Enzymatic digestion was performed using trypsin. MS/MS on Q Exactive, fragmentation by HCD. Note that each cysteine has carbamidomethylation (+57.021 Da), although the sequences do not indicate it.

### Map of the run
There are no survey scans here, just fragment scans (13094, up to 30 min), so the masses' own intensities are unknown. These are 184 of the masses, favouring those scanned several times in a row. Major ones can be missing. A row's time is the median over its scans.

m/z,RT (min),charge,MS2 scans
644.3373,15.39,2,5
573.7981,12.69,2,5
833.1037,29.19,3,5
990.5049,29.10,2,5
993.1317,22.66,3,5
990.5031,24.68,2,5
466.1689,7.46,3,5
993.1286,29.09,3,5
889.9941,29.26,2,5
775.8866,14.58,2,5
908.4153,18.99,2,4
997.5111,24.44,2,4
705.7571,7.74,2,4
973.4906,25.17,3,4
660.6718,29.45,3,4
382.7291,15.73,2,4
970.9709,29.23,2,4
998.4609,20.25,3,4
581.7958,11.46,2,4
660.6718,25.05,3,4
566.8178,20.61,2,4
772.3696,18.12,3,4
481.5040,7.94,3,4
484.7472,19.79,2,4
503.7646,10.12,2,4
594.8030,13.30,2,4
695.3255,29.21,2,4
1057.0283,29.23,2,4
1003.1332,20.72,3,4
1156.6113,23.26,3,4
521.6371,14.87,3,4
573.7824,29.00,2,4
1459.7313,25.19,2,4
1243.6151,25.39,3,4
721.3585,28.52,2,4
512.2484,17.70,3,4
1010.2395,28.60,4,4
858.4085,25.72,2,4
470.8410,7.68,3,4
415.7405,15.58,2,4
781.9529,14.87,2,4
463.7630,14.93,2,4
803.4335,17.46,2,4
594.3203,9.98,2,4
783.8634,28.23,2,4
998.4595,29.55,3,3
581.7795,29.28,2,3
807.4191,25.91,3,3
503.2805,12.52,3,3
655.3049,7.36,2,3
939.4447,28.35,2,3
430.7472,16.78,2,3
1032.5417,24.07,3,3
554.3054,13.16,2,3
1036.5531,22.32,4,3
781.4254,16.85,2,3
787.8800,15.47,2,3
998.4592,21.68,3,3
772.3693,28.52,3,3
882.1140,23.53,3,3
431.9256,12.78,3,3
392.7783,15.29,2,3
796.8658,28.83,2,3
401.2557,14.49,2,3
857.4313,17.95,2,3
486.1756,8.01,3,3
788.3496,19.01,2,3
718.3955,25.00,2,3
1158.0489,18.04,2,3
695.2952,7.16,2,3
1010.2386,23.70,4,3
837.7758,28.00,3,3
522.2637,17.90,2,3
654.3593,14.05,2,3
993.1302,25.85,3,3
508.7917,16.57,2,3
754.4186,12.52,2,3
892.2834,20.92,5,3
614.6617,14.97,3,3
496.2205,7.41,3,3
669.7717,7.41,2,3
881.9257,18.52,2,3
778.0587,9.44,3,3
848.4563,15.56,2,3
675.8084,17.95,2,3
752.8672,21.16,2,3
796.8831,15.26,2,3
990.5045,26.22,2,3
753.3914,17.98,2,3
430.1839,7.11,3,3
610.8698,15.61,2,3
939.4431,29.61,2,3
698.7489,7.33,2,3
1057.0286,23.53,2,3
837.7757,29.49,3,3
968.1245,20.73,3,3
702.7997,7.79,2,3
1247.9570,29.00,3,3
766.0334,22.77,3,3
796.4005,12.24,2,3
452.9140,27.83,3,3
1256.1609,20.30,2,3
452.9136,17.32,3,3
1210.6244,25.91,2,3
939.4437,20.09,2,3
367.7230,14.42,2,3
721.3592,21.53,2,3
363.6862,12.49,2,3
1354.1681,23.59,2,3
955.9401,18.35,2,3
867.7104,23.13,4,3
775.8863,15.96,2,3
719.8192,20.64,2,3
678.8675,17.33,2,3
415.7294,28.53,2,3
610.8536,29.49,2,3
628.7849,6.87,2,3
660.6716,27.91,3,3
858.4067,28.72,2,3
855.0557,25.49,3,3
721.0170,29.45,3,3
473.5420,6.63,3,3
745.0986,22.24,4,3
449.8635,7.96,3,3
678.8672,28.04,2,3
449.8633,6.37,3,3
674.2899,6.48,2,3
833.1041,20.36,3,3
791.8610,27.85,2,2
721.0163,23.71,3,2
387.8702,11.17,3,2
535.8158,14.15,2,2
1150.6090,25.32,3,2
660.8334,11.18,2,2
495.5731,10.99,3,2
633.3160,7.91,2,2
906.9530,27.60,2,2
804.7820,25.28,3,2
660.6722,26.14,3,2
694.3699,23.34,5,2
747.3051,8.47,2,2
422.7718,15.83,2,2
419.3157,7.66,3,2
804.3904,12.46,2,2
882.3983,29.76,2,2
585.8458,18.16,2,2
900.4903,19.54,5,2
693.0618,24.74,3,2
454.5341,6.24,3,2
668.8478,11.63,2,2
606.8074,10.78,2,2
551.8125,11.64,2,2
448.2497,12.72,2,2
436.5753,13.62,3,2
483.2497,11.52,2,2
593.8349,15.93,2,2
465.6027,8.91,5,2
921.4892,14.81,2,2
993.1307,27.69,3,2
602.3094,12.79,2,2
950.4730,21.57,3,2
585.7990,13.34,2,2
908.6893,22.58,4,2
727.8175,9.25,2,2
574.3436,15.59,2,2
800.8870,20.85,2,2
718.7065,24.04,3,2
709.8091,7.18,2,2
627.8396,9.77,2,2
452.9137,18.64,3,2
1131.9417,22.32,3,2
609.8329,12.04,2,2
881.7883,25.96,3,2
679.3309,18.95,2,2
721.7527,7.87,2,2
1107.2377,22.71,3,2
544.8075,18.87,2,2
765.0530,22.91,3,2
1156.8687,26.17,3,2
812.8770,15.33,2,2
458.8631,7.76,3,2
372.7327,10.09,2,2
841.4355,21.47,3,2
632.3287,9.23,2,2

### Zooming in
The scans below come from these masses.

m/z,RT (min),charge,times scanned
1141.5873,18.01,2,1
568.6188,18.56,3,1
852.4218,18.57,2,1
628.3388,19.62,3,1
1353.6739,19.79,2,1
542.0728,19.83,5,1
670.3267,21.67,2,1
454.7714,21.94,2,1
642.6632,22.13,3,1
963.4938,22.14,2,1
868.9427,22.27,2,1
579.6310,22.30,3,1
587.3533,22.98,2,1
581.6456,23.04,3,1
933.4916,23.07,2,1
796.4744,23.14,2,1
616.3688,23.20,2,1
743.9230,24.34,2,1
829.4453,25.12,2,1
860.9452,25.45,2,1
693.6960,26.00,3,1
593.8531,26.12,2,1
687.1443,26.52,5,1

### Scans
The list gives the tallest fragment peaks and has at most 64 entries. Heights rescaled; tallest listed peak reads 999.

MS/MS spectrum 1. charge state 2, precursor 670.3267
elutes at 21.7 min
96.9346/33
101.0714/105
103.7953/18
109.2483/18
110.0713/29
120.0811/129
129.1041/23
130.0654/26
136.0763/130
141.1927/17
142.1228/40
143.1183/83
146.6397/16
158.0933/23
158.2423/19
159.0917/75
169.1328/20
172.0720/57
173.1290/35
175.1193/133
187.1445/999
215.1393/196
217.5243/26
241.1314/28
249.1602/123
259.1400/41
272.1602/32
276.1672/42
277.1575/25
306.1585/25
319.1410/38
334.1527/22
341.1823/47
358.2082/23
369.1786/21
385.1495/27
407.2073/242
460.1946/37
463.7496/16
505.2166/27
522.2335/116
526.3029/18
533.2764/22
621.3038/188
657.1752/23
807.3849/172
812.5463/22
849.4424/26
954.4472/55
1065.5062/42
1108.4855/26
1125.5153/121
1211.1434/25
Fragment ions:
175.1193: y1 +R
276.1672: y2 +T
407.2073: y3 +M
522.2335: y4 +D
621.3038: y5 +V
807.3849: y6 +W
954.4472: y7 +F
1125.5153: y9 +GN
215.1393: b2 +TL
272.1602: b3 +G
533.2764: b5 +NF
158.0933: y1-NH3
259.1400: y2-NH3
1108.4855: y9-NH3
369.1786: b4-NH3
187.1445: a2
172.0720: GN internal
306.1585: FW-CO internal
319.1410: GNF internal
334.1527: FW internal
505.2166: GNFW internal
120.0811: imm. F
159.0917: imm. W
First choice: TLGNFWVDMTR (99%)

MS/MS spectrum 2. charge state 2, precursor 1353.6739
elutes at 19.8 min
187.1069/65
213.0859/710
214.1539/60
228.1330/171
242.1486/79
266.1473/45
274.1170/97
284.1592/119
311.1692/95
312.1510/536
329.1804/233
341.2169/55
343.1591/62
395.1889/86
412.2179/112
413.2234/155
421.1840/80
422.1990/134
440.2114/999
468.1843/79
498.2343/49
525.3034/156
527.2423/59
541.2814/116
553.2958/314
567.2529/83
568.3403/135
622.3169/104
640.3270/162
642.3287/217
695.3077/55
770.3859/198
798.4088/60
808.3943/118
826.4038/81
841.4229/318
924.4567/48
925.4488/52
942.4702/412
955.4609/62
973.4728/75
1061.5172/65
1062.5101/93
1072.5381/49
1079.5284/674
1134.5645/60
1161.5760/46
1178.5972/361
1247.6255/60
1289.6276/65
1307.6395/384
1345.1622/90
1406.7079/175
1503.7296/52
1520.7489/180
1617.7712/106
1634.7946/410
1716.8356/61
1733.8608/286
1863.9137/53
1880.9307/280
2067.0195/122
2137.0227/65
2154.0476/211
Fragment ions:
413.2234: y3 +THR
541.2814: y4 +Q
642.3287: y5 +T
770.3859: y6 +Q
841.4229: y7 +A
942.4702: y8 +T
1079.5284: y9 +H
1178.5972: y10 +V
1307.6395: y11 +E
1406.7079: y12 +V
1520.7489: y13 +N
1634.7946: y14 +N
1733.8608: y15 +V
1880.9307: y16 +F
2067.0195: y17 +W
2154.0476: y18 +S
1247.6255: y21^2+ +VQI
213.0859: b2 +PD
312.1510: b3 +V
440.2114: b4 +Q
553.2958: b5 +I
640.3270: b6 +S
826.4038: b7 +W
973.4728: b8 +F
1072.5381: b9 +V
924.4567: y8-H2O
925.4488: y8-NH3
1061.5172: y9-H2O
1062.5101: y9-NH3
1161.5760: y10-NH3
1289.6276: y11-H2O
1503.7296: y13-NH3
1617.7712: y14-NH3
1716.8356: y15-NH3
1863.9137: y16-NH3
2137.0227: y18-NH3
422.1990: b4-H2O
622.3169: b6-H2O
808.3943: b7-H2O
955.4609: b8-H2O
284.1592: a3
412.2179: a4
525.3034: a5
798.4088: a7
1345.1622: precursor-NH3^2+
214.1539: QI-CO internal
228.1330: VQ internal
242.1486: QI internal
274.1170: SW internal
311.1692: QIS-H2O internal
329.1804: QIS internal
341.2169: VQI internal
343.1591: DVQ internal
421.1840: SWF internal
First choice: PDVQISWFVNNVEVHTAQTQTHR (98%)

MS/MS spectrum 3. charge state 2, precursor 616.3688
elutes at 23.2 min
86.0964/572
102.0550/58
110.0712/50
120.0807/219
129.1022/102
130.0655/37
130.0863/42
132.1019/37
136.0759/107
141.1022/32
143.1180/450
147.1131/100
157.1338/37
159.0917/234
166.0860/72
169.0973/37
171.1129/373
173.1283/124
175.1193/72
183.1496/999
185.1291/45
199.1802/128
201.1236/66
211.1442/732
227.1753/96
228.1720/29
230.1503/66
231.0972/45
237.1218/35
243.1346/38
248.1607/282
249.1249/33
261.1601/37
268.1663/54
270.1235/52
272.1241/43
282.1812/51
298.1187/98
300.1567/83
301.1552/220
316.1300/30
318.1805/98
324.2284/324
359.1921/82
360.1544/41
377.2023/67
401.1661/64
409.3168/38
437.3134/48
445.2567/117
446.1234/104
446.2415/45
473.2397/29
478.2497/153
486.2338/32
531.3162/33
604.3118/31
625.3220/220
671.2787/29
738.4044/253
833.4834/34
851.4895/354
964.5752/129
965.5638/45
Fragment ions:
147.1131: y1 +K
248.1607: y2 +T
377.2023: y3 +E
478.2497: y4 +T
625.3220: y5 +F
738.4044: y6 +L
851.4895: y7 +L
964.5752: y8 +L
531.3162: y9^2+ +P
171.1129: b2 +VA
268.1663: b3 +P
129.1022: y1-H2O
130.0863: y1-NH3
230.1503: y2-H2O
359.1921: y3-H2O
833.4834: y7-H2O
143.1180: a2
141.1022: AP-CO internal
169.0973: AP internal
183.1496: PL-CO internal
199.1802: LL-CO internal
211.1442: PL internal
227.1753: LL internal
231.0972: TE internal
249.1249: FT internal
261.1601: LF internal
282.1812: APL internal
324.2284: PLL internal
437.3134: PLLL internal
86.0964: imm. L/I
102.0550: imm. E
120.0807: imm. F
First choice: VAPLLLFTETK (99%)

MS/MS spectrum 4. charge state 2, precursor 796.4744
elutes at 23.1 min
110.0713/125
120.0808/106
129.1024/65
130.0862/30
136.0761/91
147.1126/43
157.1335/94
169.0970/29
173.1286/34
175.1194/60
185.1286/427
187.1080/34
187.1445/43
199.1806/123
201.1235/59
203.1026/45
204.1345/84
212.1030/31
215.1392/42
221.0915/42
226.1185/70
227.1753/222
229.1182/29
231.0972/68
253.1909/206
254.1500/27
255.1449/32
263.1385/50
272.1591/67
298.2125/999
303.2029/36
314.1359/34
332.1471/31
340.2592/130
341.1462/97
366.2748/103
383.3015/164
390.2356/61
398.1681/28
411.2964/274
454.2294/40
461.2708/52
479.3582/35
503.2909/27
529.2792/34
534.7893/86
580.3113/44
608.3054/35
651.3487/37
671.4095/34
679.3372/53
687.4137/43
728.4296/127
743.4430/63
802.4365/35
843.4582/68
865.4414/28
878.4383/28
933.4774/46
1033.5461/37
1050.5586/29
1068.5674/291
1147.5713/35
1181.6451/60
Fragment ions:
147.1126: y1 +K
204.1345: y2 +G
303.2029: y3 +V
390.2356: y4 +S
461.2708: y5 +A
671.4095: y7 +PL
728.4296: y8 +G
843.4582: y9 +D
1068.5674: y11 +PQ
534.7893: y11^2+
1181.6451: y12 +L
185.1286: b2 +IA
298.2125: b3 +L
411.2964: b4 +L
129.1024: y1-H2O
130.0862: y1-NH3
187.1080: y2-NH3
1050.5586: y11-H2O
157.1335: a2
383.3015: a4
199.1806: LL-CO internal
226.1185: PQ internal
227.1753: LL internal
254.1500: LAS-H2O internal
272.1591: LAS internal
340.2592: LLL internal
341.1462: PQD internal
398.1681: PQDG internal
454.2294: LPQD internal
608.3054: PQDGPL internal
First choice: IALLLPQDGPLASVGK (99%)

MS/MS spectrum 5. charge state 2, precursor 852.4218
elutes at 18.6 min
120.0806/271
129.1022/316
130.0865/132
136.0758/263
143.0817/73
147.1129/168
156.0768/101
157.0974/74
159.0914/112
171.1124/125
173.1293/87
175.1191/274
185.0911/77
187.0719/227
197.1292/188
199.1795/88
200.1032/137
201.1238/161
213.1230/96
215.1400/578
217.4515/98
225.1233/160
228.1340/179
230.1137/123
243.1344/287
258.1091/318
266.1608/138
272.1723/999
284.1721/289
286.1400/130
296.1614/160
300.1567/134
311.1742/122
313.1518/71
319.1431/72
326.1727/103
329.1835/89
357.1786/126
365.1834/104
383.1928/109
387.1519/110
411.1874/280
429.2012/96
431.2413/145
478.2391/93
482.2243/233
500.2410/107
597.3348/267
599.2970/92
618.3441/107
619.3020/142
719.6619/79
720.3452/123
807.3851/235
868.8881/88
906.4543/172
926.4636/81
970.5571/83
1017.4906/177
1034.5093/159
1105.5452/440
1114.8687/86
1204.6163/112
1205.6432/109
Fragment ions:
147.1129: y1 +K
284.1721: y2 +H
431.2413: y3 +F
619.3020: y5 +GM
720.3452: y6 +T
807.3851: y7 +S
906.4543: y8 +V
1034.5093: y9 +Q
1105.5452: y10 +A
1204.6163: y11 +V
243.1344: b2 +EI
429.2012: b4 +AD
500.2410: b5 +A
599.2970: b6 +V
129.1022: y1-H2O
130.0865: y1-NH3
266.1608: y2-H2O
1017.4906: y9-NH3
225.1233: b2-H2O
296.1614: b3-H2O
411.1874: b4-H2O
482.2243: b5-H2O
215.1400: a2
171.1124: AV internal
187.0719: AD internal
200.1032: AQ internal
228.1340: QV internal
258.1091: ADA internal
286.1400: DAV internal
300.1567: IAD internal
357.1786: ADAV internal
120.0806: imm. F
First choice: EIADAVAQVSTGMFHK (99%)

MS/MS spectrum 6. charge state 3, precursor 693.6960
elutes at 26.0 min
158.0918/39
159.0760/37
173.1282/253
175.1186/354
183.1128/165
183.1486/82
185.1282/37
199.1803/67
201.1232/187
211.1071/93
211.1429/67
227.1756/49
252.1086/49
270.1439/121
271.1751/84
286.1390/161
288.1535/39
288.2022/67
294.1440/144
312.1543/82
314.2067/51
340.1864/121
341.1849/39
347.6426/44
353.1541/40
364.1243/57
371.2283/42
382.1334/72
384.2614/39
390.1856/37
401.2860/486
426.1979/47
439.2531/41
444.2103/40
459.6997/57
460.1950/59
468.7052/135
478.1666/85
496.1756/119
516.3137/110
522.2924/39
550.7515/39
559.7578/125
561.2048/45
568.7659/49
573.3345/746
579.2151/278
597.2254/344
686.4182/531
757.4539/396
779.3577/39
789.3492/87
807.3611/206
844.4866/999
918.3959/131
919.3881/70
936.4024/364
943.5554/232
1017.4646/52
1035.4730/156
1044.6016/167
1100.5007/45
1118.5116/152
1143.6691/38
Fragment ions:
175.1186: y1 +R
288.2022: y2 +L
401.2860: y3 +L
516.3137: y4 +D
573.3345: y5 +G
686.4182: y6 +I
757.4539: y7 +A
844.4866: y8 +S
1044.6016: y10 +SI
1143.6691: y11 +V
382.1334: b3 +EDH
496.1756: b4 +N
597.2254: b5 +T
347.6426: b6^2+ +P
807.3611: b7 +L
936.4024: b8 +E
468.7052: b8^2+
1035.4730: b9 +V
158.0918: y1-NH3
271.1751: y2-NH3
384.2614: y3-NH3
364.1243: b3-H2O
478.1666: b4-H2O
579.2151: b5-H2O
789.3492: b7-H2O
918.3959: b8-H2O
459.6997: b8-H2O^2+
460.1950: b8-NH3^2+
1017.4646: b9-H2O
159.0760: SA internal
173.1282: SI-CO internal
183.1128: SI-H2O internal
183.1486: PL-CO internal
185.1282: AI internal
199.1803: LL-CO internal
201.1232: SI internal
211.1429: PL internal
227.1756: LL internal
252.1086: HN internal
270.1439: SIS-H2O internal
286.1390: IGD internal
288.1535: SIS internal
340.1864: PLE internal
353.1541: HNT internal
439.2531: PLEV internal
First choice: EDHNTPLEVSISAIGDLLR (99%)

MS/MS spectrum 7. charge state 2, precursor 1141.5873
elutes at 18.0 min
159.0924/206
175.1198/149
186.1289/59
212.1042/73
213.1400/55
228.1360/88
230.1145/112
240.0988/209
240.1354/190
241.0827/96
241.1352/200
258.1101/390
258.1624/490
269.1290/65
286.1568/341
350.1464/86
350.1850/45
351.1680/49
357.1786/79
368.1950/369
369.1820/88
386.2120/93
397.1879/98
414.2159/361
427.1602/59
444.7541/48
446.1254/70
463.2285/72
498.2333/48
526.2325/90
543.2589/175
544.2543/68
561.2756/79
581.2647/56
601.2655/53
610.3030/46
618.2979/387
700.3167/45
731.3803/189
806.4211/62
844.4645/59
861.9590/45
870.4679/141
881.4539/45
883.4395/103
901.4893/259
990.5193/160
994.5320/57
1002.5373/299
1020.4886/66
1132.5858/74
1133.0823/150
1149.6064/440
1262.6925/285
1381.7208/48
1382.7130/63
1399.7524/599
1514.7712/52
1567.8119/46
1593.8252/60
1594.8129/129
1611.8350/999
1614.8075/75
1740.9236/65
Fragment ions:
175.1198: y1 +R
561.2756: y5
618.2979: y6 +G
731.3803: y7 +I
844.4645: y8 +L
901.4893: y9 +G
1002.5373: y10 +T
1149.6064: y11 +F
1262.6925: y12 +L
1399.7524: y13 +H
1514.7712: y14 +D
1611.8350: y15 +P
806.4211: y15^2+
870.4679: y16^2+ +K
286.1568: b2 +WV
414.2159: b3 +Q
543.2589: b4 +E
883.4395: b7 +KPD
1020.4886: b8 +H
544.2543: y5-NH3
601.2655: y6-NH3
1382.7130: y13-NH3
1593.8252: y15-H2O
1594.8129: y15-NH3
861.9590: y16-NH3^2+
397.1879: b3-NH3
526.2325: b4-NH3
881.4539: b16-NH3^2+
258.1624: a2
1132.5858: precursor-H2O^2+
1133.0823: precursor-NH3^2+
228.1360: VQ internal
230.1145: QE-CO internal
240.0988: QE-H2O internal
258.1101: QE internal
350.1464: PDH internal
357.1786: VQE internal
463.2285: PDHL internal
610.3030: PDHLF internal
159.0924: imm. W
First choice: WVQEKPDHLFTGLIGGTNNR (99%)

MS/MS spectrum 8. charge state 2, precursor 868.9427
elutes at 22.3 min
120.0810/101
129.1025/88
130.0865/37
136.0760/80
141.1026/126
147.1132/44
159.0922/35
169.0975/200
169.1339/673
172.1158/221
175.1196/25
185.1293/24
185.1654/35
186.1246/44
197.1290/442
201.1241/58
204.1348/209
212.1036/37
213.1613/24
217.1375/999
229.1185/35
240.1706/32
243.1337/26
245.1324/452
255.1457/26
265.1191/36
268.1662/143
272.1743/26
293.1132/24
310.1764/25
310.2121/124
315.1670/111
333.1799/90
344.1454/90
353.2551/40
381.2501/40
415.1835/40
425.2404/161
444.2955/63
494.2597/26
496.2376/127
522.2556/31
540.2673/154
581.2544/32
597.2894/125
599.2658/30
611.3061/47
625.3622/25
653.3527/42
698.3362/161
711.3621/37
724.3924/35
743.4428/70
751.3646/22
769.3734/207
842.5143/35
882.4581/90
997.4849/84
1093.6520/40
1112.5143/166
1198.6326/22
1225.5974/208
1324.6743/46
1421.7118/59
Fragment ions:
147.1132: y1 +K
204.1348: y2 +G
333.1799: y3 +E
496.2376: y4 +Y
597.2894: y5 +T
698.3362: y6 +T
769.3734: y7 +A
882.4581: y8 +I
997.4849: y9 +D
1112.5143: y10 +D
1225.5974: y11 +L
1324.6743: y12 +V
1421.7118: y13 +P
711.3621: y13^2+
245.1324: b2 +MI
129.1025: y1-H2O
130.0865: y1-NH3
186.1246: y2-H2O
315.1670: y3-H2O
751.3646: y7-H2O
217.1375: a2
141.1026: AP-CO internal
169.0975: AP internal
169.1339: PV-CO internal
185.1293: IA internal
185.1654: VL-CO internal
197.1290: PV internal
201.1241: LD-CO internal
213.1613: VL internal
229.1185: LD internal
265.1191: TY internal
268.1662: APV internal
293.1132: YE internal
310.2121: PVL internal
344.1454: LDD internal
381.2501: IAPV internal
415.1835: DDIA internal
425.2404: PVLD internal
540.2673: PVLDD internal
653.3527: PVLDDI internal
136.0760: imm. Y
First choice: MIAPVLDDIATTYEGK (99%)

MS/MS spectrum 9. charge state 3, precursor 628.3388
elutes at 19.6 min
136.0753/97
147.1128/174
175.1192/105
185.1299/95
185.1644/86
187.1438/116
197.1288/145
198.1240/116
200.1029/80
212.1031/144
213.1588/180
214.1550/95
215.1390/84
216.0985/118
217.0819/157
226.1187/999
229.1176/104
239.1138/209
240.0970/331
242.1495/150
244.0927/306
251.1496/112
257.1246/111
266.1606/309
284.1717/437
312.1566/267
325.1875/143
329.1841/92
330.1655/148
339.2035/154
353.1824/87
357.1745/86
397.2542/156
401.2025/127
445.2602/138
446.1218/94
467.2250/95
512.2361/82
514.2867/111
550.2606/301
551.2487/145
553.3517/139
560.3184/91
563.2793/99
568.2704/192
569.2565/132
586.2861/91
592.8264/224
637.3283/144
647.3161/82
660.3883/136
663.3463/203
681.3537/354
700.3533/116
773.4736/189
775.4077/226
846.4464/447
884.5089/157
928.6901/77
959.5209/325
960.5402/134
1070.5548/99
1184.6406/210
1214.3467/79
Fragment ions:
147.1128: y1 +K
284.1717: y2 +H
397.2542: y3 +L
560.3184: y4 +Y
775.4077: y6 +SQ
846.4464: y7 +A
1184.6406: y10 +PQI
592.8264: y10^2+
257.1246: b2 +QQ
586.2861: b5 +IDT
266.1606: y2-H2O
1070.5548: y9-NH3
239.1138: b2-H2O
240.0970: b2-NH3
353.1824: b3-NH3
467.2250: b4-H2O
568.2704: b5-H2O
569.2565: b5-NH3
681.3537: b6-H2O
312.1566: IDT-H2O internal
330.1655: IDT internal
339.2035: LPQ internal
357.1745: QID internal
136.0753: imm. Y
First choice: QQIDTLPQIASQYLHK (99%)

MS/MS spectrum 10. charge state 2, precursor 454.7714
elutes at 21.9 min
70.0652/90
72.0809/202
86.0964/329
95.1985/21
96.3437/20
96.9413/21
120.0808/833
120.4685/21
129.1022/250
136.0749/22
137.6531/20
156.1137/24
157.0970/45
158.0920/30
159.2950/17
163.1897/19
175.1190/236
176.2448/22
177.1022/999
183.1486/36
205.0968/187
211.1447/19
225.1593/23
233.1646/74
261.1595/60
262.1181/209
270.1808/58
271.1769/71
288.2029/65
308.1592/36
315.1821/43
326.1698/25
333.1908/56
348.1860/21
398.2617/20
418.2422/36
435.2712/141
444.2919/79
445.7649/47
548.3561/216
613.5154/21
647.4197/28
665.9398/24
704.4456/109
Fragment ions:
175.1190: y1 +R
288.2029: y2 +I
435.2712: y3 +F
548.3561: y4 +L
647.4197: y5 +V
704.4456: y6 +G
205.0968: b2 +GF
262.1181: b3 +G
158.0920: y1-NH3
271.1769: y2-NH3
418.2422: y3-NH3
177.1022: a2
445.7649: precursor-H2O^2+
129.1022: GV-CO internal
157.0970: GV internal
233.1646: LF-CO internal
261.1595: LF internal
270.1808: GVL internal
72.0809: imm. V
86.0964: imm. L/I
120.0808: imm. F
First choice: GFGVLFIR (99%)

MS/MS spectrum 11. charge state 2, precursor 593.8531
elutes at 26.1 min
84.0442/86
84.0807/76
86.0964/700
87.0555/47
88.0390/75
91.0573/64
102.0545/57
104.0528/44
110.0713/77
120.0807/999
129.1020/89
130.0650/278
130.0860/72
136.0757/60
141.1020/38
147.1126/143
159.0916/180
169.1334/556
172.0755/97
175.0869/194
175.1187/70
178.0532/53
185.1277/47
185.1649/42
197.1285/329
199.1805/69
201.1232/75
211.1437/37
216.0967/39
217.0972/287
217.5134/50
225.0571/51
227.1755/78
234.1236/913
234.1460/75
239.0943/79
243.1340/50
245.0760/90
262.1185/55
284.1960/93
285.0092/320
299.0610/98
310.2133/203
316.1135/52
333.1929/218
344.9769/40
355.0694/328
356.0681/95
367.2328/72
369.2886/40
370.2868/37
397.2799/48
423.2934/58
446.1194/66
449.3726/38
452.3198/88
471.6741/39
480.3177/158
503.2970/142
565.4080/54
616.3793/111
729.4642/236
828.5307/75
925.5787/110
Fragment ions: -
First choice: no confident match

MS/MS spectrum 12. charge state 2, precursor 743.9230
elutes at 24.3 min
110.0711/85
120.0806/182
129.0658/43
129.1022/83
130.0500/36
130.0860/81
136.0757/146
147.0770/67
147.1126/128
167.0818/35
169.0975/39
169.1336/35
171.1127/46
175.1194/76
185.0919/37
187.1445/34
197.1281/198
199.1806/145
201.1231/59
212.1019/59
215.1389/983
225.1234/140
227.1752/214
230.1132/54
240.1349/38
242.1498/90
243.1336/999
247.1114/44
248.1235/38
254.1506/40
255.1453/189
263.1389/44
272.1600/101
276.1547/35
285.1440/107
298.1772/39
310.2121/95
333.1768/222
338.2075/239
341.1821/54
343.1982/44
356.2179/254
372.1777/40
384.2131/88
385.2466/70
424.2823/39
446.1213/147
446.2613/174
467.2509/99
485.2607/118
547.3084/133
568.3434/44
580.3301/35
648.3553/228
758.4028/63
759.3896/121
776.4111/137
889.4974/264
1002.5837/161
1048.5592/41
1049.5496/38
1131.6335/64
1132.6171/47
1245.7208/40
Fragment ions:
147.1126: y1 +K
276.1547: y2 +E
333.1768: y3 +G
446.2613: y4 +L
547.3084: y5 +T
648.3553: y6 +T
776.4111: y7 +Q
889.4974: y8 +L
1002.5837: y9 +I
1131.6335: y10 +E
243.1336: b2 +EL
356.2179: b3 +L
485.2607: b4 +E
129.1022: y1-H2O
130.0860: y1-NH3
758.4028: y7-H2O
759.3896: y7-NH3
225.1234: b2-H2O
338.2075: b3-H2O
467.2509: b4-H2O
580.3301: b5-H2O
215.1389: a2
171.1127: LG internal
199.1806: LL-CO internal
212.1019: QT-H2O internal
227.1752: LL internal
230.1132: QT internal
242.1498: LQ internal
254.1506: TLG-H2O internal
272.1600: TLG internal
343.1982: LQT internal
First choice: ELLEILQTTLGEK (99%)

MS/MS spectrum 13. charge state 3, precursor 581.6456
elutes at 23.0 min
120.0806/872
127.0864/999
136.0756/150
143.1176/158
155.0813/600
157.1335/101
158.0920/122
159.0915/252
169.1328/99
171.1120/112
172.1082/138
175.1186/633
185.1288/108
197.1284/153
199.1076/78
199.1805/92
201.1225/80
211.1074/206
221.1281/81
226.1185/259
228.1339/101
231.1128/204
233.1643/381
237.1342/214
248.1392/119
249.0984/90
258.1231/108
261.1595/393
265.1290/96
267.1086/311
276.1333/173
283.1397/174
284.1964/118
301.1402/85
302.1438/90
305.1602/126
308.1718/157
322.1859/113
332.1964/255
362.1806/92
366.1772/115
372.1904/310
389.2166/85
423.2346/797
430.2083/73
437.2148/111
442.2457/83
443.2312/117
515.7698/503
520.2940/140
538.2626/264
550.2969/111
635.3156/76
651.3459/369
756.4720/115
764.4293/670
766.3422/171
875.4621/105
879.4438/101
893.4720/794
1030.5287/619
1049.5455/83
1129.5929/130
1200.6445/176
Fragment ions:
175.1186: y1 +R
322.1859: y2 +F
423.2346: y3 +T
538.2626: y4 +D
651.3459: y5 +L
764.4293: y6 +L
893.4720: y7 +E
1030.5287: y8 +H
515.7698: y8^2+
1129.5929: y9 +V
1200.6445: y10 +A
155.0813: b2 +GP
283.1397: b3 +Q
430.2083: b4 +F
158.0920: y1-NH3
305.1602: y2-NH3
875.4621: y7-H2O
265.1290: b3-H2O
127.0864: a2
143.1176: AV-CO internal
157.1335: IA-CO internal
171.1120: AV internal
185.1288: IA internal
226.1185: PQ internal
233.1643: FI-CO internal
237.1342: VH internal
248.1392: QF-CO internal
249.0984: HE-H2O internal
261.1595: FI internal
267.1086: HE internal
276.1333: QF internal
284.1964: IAV internal
308.1718: AVH internal
332.1964: FIA internal
366.1772: VHE internal
389.2166: QFI internal
437.2148: AVHE internal
120.0806: imm. F
First choice: GPQFIAVHELLDTFR (99%)

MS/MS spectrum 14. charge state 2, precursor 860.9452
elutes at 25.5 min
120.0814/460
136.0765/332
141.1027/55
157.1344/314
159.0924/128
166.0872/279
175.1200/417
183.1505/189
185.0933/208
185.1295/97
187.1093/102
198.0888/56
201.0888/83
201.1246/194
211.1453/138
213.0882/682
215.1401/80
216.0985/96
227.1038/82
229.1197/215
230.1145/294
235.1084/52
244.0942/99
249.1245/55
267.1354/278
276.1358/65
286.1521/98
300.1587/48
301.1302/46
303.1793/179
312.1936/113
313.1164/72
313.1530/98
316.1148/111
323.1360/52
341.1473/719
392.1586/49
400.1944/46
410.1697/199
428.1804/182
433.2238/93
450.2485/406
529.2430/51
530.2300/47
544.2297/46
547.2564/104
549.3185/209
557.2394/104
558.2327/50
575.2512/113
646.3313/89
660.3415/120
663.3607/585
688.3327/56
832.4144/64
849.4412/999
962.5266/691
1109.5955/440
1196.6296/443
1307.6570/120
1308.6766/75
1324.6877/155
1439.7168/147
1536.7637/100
Fragment ions:
175.1200: y1 +R
303.1793: y2 +Q
450.2485: y3 +F
549.3185: y4 +V
663.3607: y5 +N
849.4412: y6 +W
962.5266: y7 +L
1109.5955: y8 +F
1196.6296: y9 +S
1324.6877: y10 +Q
1439.7168: y11 +D
1536.7637: y12 +P
185.1295: b2 +AL
286.1521: y2-NH3
433.2238: y3-NH3
646.3313: y5-NH3
832.4144: y6-NH3
1307.6570: y10-NH3
157.1344: a2
183.1505: LP-CO internal
185.0933: PD-CO internal
198.0888: QS-H2O internal
211.1453: LP internal
213.0882: PD internal
216.0985: QS internal
235.1084: SF internal
244.0942: DQ internal
276.1358: FQ internal
301.1302: WN internal
341.1473: PDQ internal
428.1804: PDQS internal
575.2512: PDQSF internal
688.3327: PDQSFL internal
120.0814: imm. F
159.0924: imm. W
First choice: ALPDQSFLWNVFQR (99%)

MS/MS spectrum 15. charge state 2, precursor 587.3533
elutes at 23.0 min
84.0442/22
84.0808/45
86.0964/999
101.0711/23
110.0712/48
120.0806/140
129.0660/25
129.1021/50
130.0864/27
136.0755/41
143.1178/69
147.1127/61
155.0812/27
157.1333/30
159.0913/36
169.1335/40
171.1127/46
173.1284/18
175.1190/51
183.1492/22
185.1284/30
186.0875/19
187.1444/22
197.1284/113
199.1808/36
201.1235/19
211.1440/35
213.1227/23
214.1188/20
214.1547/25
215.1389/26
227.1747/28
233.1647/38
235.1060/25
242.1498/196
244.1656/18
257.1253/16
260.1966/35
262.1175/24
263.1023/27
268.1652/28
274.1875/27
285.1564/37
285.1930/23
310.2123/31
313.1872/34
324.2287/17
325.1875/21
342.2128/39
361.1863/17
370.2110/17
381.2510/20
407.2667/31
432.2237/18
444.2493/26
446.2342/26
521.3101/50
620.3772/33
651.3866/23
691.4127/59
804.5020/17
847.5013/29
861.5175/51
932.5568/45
Fragment ions:
147.1127: y1 +K
260.1966: y2 +L
407.2667: y3 +F
521.3101: y4 +N
620.3772: y5 +V
691.4127: y6 +A
804.5020: y7 +L
861.5175: y8 +G
932.5568: y9 +A
129.0660: b2 +AG
242.1498: b3 +I
313.1872: b4 +A
370.2110: b5 +G
129.1021: y1-H2O
130.0864: y1-NH3
101.0711: a2
214.1547: a3
285.1930: a4
342.2128: a5
143.1178: GI-CO internal
157.1333: IA-CO internal
171.1127: GI internal
185.1284: IA internal
214.1188: VN internal
262.1175: NF internal
285.1564: AVN internal
361.1863: VNF internal
432.2237: AVNF internal
84.0808: imm. K-NH3
86.0964: imm. L/I
120.0806: imm. F
First choice: AGIAGLAVNFLK (99%)

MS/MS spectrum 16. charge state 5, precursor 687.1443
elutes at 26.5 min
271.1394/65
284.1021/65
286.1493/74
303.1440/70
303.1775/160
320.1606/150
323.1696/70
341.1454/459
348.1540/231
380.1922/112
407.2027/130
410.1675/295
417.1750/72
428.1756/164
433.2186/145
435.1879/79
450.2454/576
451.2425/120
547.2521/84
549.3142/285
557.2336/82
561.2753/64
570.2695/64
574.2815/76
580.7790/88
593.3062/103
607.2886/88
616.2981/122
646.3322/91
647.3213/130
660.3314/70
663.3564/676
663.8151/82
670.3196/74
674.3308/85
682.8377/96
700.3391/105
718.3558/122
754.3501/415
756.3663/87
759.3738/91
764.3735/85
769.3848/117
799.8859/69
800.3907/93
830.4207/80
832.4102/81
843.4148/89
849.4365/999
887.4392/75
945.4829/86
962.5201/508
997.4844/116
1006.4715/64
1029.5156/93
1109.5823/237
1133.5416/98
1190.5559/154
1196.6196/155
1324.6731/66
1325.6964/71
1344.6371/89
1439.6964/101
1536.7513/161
Compared with scan 14, this peptide measures about 1710.81 Da heavier. The peaks in common include that scan's y5, y6, y7, y8, y9, y10, y11 and y12.
Fragment ions:
303.1775: y2 +QR
450.2454: y3 +F
549.3142: y4 +V
663.3564: y5 +N
849.4365: y6 +W
962.5201: y7 +L
1109.5823: y8 +F
1196.6196: y9 +S
1324.6731: y10 +Q
1439.6964: y11 +D
1536.7513: y12 +P
945.4829: y28^3+
348.1540: b3 +(+42.01)-AAY
435.1879: b4 +S
754.3501: b6 +YR
1133.5416: b11
1190.5559: b12 +G
1344.6371: b14 +PG
286.1493: y2-NH3
433.2186: y3-NH3
646.3322: y5-NH3
832.4102: y6-NH3
417.1750: b4-H2O
663.8151: b14-H2O^2+
320.1606: a3
271.1394: AAGA internal
323.1696: PGPA internal
341.1454: PDQ internal
380.1922: PGPGA internal
407.2027: SYR internal
428.1756: PDQS internal
570.2695: YSYR internal
First choice: (+42.01)-AAYSYRPGPGAGPGPAAGAALPDQSFLWNVFQR (99%)

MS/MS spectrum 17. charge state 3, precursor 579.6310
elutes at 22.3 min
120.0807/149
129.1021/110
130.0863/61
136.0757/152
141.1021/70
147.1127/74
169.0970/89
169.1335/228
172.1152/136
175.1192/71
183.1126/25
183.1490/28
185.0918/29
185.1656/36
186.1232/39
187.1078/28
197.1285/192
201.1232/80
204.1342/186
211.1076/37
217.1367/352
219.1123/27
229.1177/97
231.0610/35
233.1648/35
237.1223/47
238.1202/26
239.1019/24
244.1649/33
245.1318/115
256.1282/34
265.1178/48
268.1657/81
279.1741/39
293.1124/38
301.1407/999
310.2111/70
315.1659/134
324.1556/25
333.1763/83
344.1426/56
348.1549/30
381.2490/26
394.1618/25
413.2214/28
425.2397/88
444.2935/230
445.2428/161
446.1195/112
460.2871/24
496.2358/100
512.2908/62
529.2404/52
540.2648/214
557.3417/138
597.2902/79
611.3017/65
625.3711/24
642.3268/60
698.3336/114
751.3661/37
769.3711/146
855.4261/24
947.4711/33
Same neutral mass as scan 8, in a different charge state and at about the same time. The peaks in common include scan 8's b2, y1, y2, y3, y4, y5, y6 and y7.
Fragment ions:
147.1127: y1 +K
204.1342: y2 +G
333.1763: y3 +E
496.2358: y4 +Y
597.2902: y5 +T
698.3336: y6 +T
769.3711: y7 +A
245.1318: b2 +MI
413.2214: b4 +AP
512.2908: b5 +V
625.3711: b6 +L
855.4261: b8 +DD
129.1021: y1-H2O
130.0863: y1-NH3
186.1232: y2-H2O
187.1078: y2-NH3
315.1659: y3-H2O
751.3661: y7-H2O
217.1367: a2
268.1657: APV internal
310.2111: PVL internal
344.1426: LDD internal
381.2490: IAPV internal
394.1618: TYE internal
425.2397: PVLD internal
540.2648: PVLDD internal
136.0757: imm. Y
First choice: MIAPVLDDIATTYEGK (99%)

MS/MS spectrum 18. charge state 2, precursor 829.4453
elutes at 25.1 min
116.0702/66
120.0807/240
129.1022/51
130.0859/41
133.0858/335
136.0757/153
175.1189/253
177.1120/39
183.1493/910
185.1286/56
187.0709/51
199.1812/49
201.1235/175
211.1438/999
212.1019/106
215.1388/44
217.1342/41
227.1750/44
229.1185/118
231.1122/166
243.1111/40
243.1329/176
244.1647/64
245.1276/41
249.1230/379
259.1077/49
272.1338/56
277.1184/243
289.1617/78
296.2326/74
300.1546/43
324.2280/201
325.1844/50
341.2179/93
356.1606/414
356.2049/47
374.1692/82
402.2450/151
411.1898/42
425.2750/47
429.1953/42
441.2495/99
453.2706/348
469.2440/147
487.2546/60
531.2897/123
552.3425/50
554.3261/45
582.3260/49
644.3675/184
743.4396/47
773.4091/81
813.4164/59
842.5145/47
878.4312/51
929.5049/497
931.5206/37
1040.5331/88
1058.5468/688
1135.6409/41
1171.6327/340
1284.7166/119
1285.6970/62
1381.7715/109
Fragment ions:
175.1189: y1 +R
289.1617: y2 +N
402.2450: y3 +L
531.2897: y4 +E
644.3675: y5 +L
773.4091: y6 +E
929.5049: y8 +VG
1058.5468: y9 +E
1171.6327: y10 +I
1284.7166: y11 +L
1381.7715: y12 +P
277.1184: b2 +EF
374.1692: b3 +P
487.2546: b4 +L
272.1338: y2-NH3
813.4164: y7-NH3
1040.5331: y9-H2O
259.1077: b2-H2O
356.1606: b3-H2O
469.2440: b4-H2O
582.3260: b5-H2O
249.1230: a2
183.1493: PL-CO internal
187.0709: GE internal
199.1812: LI-CO internal
201.1235: EV-CO internal
211.1438: PL internal
215.1388: IE-CO internal
217.1342: FP-CO internal
227.1750: LI internal
229.1185: EV internal
243.1329: IE internal
245.1276: FP internal
300.1546: GEL internal
324.2280: PLI internal
429.1953: GELE internal
453.2706: PLIE internal
552.3425: PLIEV internal
120.0807: imm. F
First choice: EFPLIEVGELELNR (99%)

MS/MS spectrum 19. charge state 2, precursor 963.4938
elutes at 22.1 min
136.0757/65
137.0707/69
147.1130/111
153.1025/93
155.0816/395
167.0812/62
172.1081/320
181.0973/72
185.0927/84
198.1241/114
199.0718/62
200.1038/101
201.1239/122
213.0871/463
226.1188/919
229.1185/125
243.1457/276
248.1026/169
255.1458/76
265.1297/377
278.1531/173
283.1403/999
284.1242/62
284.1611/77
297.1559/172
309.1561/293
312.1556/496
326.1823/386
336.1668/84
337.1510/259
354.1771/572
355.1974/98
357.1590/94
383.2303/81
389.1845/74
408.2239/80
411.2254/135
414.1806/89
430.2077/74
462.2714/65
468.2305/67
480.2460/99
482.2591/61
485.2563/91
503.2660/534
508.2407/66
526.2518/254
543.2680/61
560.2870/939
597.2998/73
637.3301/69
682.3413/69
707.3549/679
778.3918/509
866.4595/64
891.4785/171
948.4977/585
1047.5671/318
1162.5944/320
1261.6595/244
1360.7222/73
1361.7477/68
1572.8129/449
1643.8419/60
Fragment ions:
147.1130: y1 +K
278.1531: y2 +M
503.2660: y4 +PQ
560.2870: y5 +G
707.3549: y6 +F
778.3918: y7 +A
891.4785: y8 +L
948.4977: y9 +G
1047.5671: y10 +V
1162.5944: y11 +D
1261.6595: y12 +V
1360.7222: y13 +V
1572.8129: y15 +PD
1643.8419: y16 +A
155.0816: b2 +GP
283.1403: b3 +Q
354.1771: b4 +A
389.1845: y3-NH3
485.2563: y4-H2O
137.0707: b2-H2O
265.1297: b3-H2O
336.1668: b4-H2O
337.1510: b4-NH3
255.1458: a3
326.1823: a4
172.1081: QA-CO internal
185.0927: PD-CO internal
198.1241: PQ-CO internal
200.1038: QA internal
213.0871: PD internal
226.1188: PQ internal
284.1242: APD internal
297.1559: PQA internal
312.1556: PDV internal
357.1590: PQM internal
411.2254: PDVV internal
414.1806: GPQM internal
430.2077: FGPQ internal
526.2518: PDVVD internal
First choice: GPQAPDVVDVGLAFGPQMK (99%)

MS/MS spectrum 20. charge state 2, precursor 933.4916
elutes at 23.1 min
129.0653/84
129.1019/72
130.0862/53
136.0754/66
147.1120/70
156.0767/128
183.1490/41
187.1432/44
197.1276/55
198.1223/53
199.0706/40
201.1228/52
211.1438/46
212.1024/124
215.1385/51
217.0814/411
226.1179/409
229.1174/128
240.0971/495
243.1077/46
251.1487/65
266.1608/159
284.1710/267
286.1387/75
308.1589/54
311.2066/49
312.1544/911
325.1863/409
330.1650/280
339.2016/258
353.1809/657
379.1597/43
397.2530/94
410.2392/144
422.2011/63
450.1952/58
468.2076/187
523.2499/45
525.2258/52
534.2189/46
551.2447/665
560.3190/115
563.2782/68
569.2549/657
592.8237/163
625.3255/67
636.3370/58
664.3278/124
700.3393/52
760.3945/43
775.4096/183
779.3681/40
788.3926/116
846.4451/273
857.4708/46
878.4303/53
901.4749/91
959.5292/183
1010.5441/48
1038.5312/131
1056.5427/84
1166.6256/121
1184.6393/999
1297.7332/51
Against scan 9, this peptide measures about 17.03 Da lighter. The peaks in common include scan 9's y1, y2, y3, y4, y6, y7, y10 and y10^2+. Moved by the same mass: that scan's b2 to 240.0971, b5 to 569.2549.
Fragment ions:
147.1120: y1 +K
284.1710: y2 +H
397.2530: y3 +L
560.3190: y4 +Y
775.4096: y6 +SQ
846.4451: y7 +A
959.5292: y8 +I
1184.6393: y10 +PQ
592.8237: y10^2+
1297.7332: y11 +L
240.0971: b2 +(-17.03)-QQ
353.1809: b3 +I
468.2076: b4 +D
569.2549: b5 +T
129.1019: y1-H2O
130.0862: y1-NH3
266.1608: y2-H2O
1166.6256: y10-H2O
450.1952: b4-H2O
551.2447: b5-H2O
664.3278: b6-H2O
212.1024: a2
325.1863: a3
183.1490: LP-CO internal
187.1432: TL-CO internal
197.1276: TL-H2O internal
198.1223: PQ-CO internal
199.0706: DT-H2O internal
201.1228: ID-CO internal
211.1438: LP internal
215.1385: TL internal
217.0814: DT internal
226.1179: PQ internal
229.1174: ID internal
251.1487: LH internal
312.1544: IDT-H2O internal
330.1650: IDT internal
339.2016: LPQ internal
379.1597: SQY internal
410.2392: PQIA internal
625.3255: PQIASQ internal
136.0754: imm. Y
First choice: (-17.03)-QQIDTLPQIASQYLHK (99%)

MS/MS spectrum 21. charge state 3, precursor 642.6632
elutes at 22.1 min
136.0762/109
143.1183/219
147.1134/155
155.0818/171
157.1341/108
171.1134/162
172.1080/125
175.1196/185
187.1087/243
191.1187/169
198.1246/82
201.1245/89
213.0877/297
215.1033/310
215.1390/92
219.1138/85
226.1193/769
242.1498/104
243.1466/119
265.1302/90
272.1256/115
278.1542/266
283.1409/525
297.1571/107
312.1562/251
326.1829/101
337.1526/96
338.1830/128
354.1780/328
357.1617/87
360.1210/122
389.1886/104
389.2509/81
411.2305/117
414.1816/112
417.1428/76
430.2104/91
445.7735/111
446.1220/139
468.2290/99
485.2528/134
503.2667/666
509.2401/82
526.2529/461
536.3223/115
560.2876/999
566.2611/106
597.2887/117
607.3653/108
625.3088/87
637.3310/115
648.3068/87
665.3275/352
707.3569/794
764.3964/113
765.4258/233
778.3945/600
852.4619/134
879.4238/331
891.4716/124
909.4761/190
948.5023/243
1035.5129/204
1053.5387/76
Same neutral mass as scan 19, in a different charge state and at about the same time. Shared peaks include scan 19's y1, y2, y4, y5, y6, y7, y8 and y9.
Fragment ions:
147.1134: y1 +K
278.1542: y2 +M
503.2667: y4 +PQ
560.2876: y5 +G
707.3569: y6 +F
778.3945: y7 +A
891.4716: y8 +L
948.5023: y9 +G
155.0818: b2 +GP
283.1409: b3 +Q
354.1780: b4 +A
566.2611: b6 +PD
665.3275: b7 +V
764.3964: b8 +V
879.4238: b9 +D
1035.5129: b11 +VG
389.1886: y3-NH3
485.2528: y4-H2O
265.1302: b3-H2O
337.1526: b4-NH3
648.3068: b7-NH3
326.1829: a4
637.3310: a7
143.1183: GL-CO internal
171.1134: GL internal
187.1087: DV-CO internal
191.1187: AF-CO internal
198.1246: PQ-CO internal
213.0877: PD internal
215.1033: DV internal
219.1138: AF internal
226.1193: PQ internal
242.1498: GLA internal
272.1256: DVG internal
297.1571: PQA internal
312.1562: PDV internal
357.1617: PQM internal
414.1816: GPQM internal
430.2104: FGPQ internal
509.2401: PQAPD internal
526.2529: PDVVD internal
First choice: GPQAPDVVDVGLAFGPQMK (99%)

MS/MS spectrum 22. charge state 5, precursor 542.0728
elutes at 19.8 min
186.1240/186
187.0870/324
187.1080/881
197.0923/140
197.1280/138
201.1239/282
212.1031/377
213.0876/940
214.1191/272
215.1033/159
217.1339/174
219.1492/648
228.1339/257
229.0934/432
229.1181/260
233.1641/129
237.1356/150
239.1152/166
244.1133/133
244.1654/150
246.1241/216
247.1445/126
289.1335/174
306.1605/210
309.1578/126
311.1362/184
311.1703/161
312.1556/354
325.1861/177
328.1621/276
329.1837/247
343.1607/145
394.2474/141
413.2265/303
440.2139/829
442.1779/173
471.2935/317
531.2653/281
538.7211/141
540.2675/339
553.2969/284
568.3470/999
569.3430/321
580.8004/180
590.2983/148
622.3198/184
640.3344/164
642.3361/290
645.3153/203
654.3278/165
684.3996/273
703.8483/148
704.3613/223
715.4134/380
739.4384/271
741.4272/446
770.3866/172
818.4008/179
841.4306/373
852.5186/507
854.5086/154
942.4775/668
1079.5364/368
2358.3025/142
The same neutral mass as scan 2, at another charge and at about the same time. The peaks in common include that scan's b5, b6, y3, y5, y6, y7, y8 and y9.
Fragment ions:
413.2265: y3 +THR
642.3361: y5 +TQ
770.3866: y6 +Q
841.4306: y7 +A
942.4775: y8 +T
1079.5364: y9 +H
540.2675: y9^2+
654.3278: y11^2+ +EV
213.0876: b2 +PD
312.1556: b3 +V
440.2139: b4 +Q
553.2969: b5 +I
640.3344: b6 +S
531.2653: y9-H2O^2+
580.8004: y10-H2O^2+
645.3153: y11-H2O^2+
622.3198: b6-H2O
311.1703: QIS-H2O internal
328.1621: VNN internal
329.1837: QIS internal
343.1607: DVQ internal
First choice: PDVQISWFVNNVEVHTAQTQTHR (99%)

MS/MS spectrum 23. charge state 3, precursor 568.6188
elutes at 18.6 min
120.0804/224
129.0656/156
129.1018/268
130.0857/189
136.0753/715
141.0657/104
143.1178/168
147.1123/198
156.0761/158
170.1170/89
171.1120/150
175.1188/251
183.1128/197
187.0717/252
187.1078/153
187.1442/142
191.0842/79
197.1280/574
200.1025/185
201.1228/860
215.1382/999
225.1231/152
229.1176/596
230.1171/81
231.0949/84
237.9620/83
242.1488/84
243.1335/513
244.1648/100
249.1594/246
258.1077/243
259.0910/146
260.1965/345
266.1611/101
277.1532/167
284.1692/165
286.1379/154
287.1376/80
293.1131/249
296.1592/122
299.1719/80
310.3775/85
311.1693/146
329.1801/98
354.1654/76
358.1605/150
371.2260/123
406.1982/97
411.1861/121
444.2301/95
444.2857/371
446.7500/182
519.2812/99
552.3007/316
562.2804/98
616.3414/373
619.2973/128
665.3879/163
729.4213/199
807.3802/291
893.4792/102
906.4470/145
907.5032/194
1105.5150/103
Same neutral mass as scan 5, at another charge and at about the same time. Recurring here: that scan's b2, y1, y2, y5, y7 and y8.
Fragment ions:
147.1123: y1 +K
284.1692: y2 +H
562.2804: y4 +MF
619.2973: y5 +G
807.3802: y7 +ST
906.4470: y8 +V
243.1335: b2 +EI
129.1018: y1-H2O
130.0857: y1-NH3
266.1611: y2-H2O
225.1231: b2-H2O
296.1592: b3-H2O
411.1861: b4-H2O
215.1382: a2
242.1488: AVA internal
258.1077: ADA internal
286.1379: DAV internal
299.1719: VAQ internal
120.0804: imm. F
First choice: EIADAVAQVSTGMFHK (90%)

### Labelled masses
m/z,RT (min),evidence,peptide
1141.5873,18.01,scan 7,WVQEKPDHLFTGLIGGTNNR
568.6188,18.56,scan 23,EIADAVAQVSTGMFHK
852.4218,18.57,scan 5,EIADAVAQVSTGMFHK
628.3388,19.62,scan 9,QQIDTLPQIASQYLHK
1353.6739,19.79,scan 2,PDVQISWFVNNVEVHTAQTQTHR
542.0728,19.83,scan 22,PDVQISWFVNNVEVHTAQTQTHR
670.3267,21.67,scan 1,TLGNFWVDMTR
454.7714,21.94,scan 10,GFGVLFIR
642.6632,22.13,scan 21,GPQAPDVVDVGLAFGPQMK
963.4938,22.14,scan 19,GPQAPDVVDVGLAFGPQMK
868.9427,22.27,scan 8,MIAPVLDDIATTYEGK
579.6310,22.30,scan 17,MIAPVLDDIATTYEGK
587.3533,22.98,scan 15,AGIAGLAVNFLK
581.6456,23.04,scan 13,GPQFIAVHELLDTFR
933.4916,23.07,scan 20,(-17.03)-QQIDTLPQIASQYLHK
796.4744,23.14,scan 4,IALLLPQDGPLASVGK
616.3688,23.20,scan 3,VAPLLLFTETK
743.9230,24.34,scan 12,ELLEILQTTLGEK
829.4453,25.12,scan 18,EFPLIEVGELELNR
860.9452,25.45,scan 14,ALPDQSFLWNVFQR
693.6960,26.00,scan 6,EDHNTPLEVSISAIGDLLR
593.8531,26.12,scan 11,unknown
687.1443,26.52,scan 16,(+42.01)-AAYSYRPGPGAGPGPAAGAALPDQSFLWNVFQR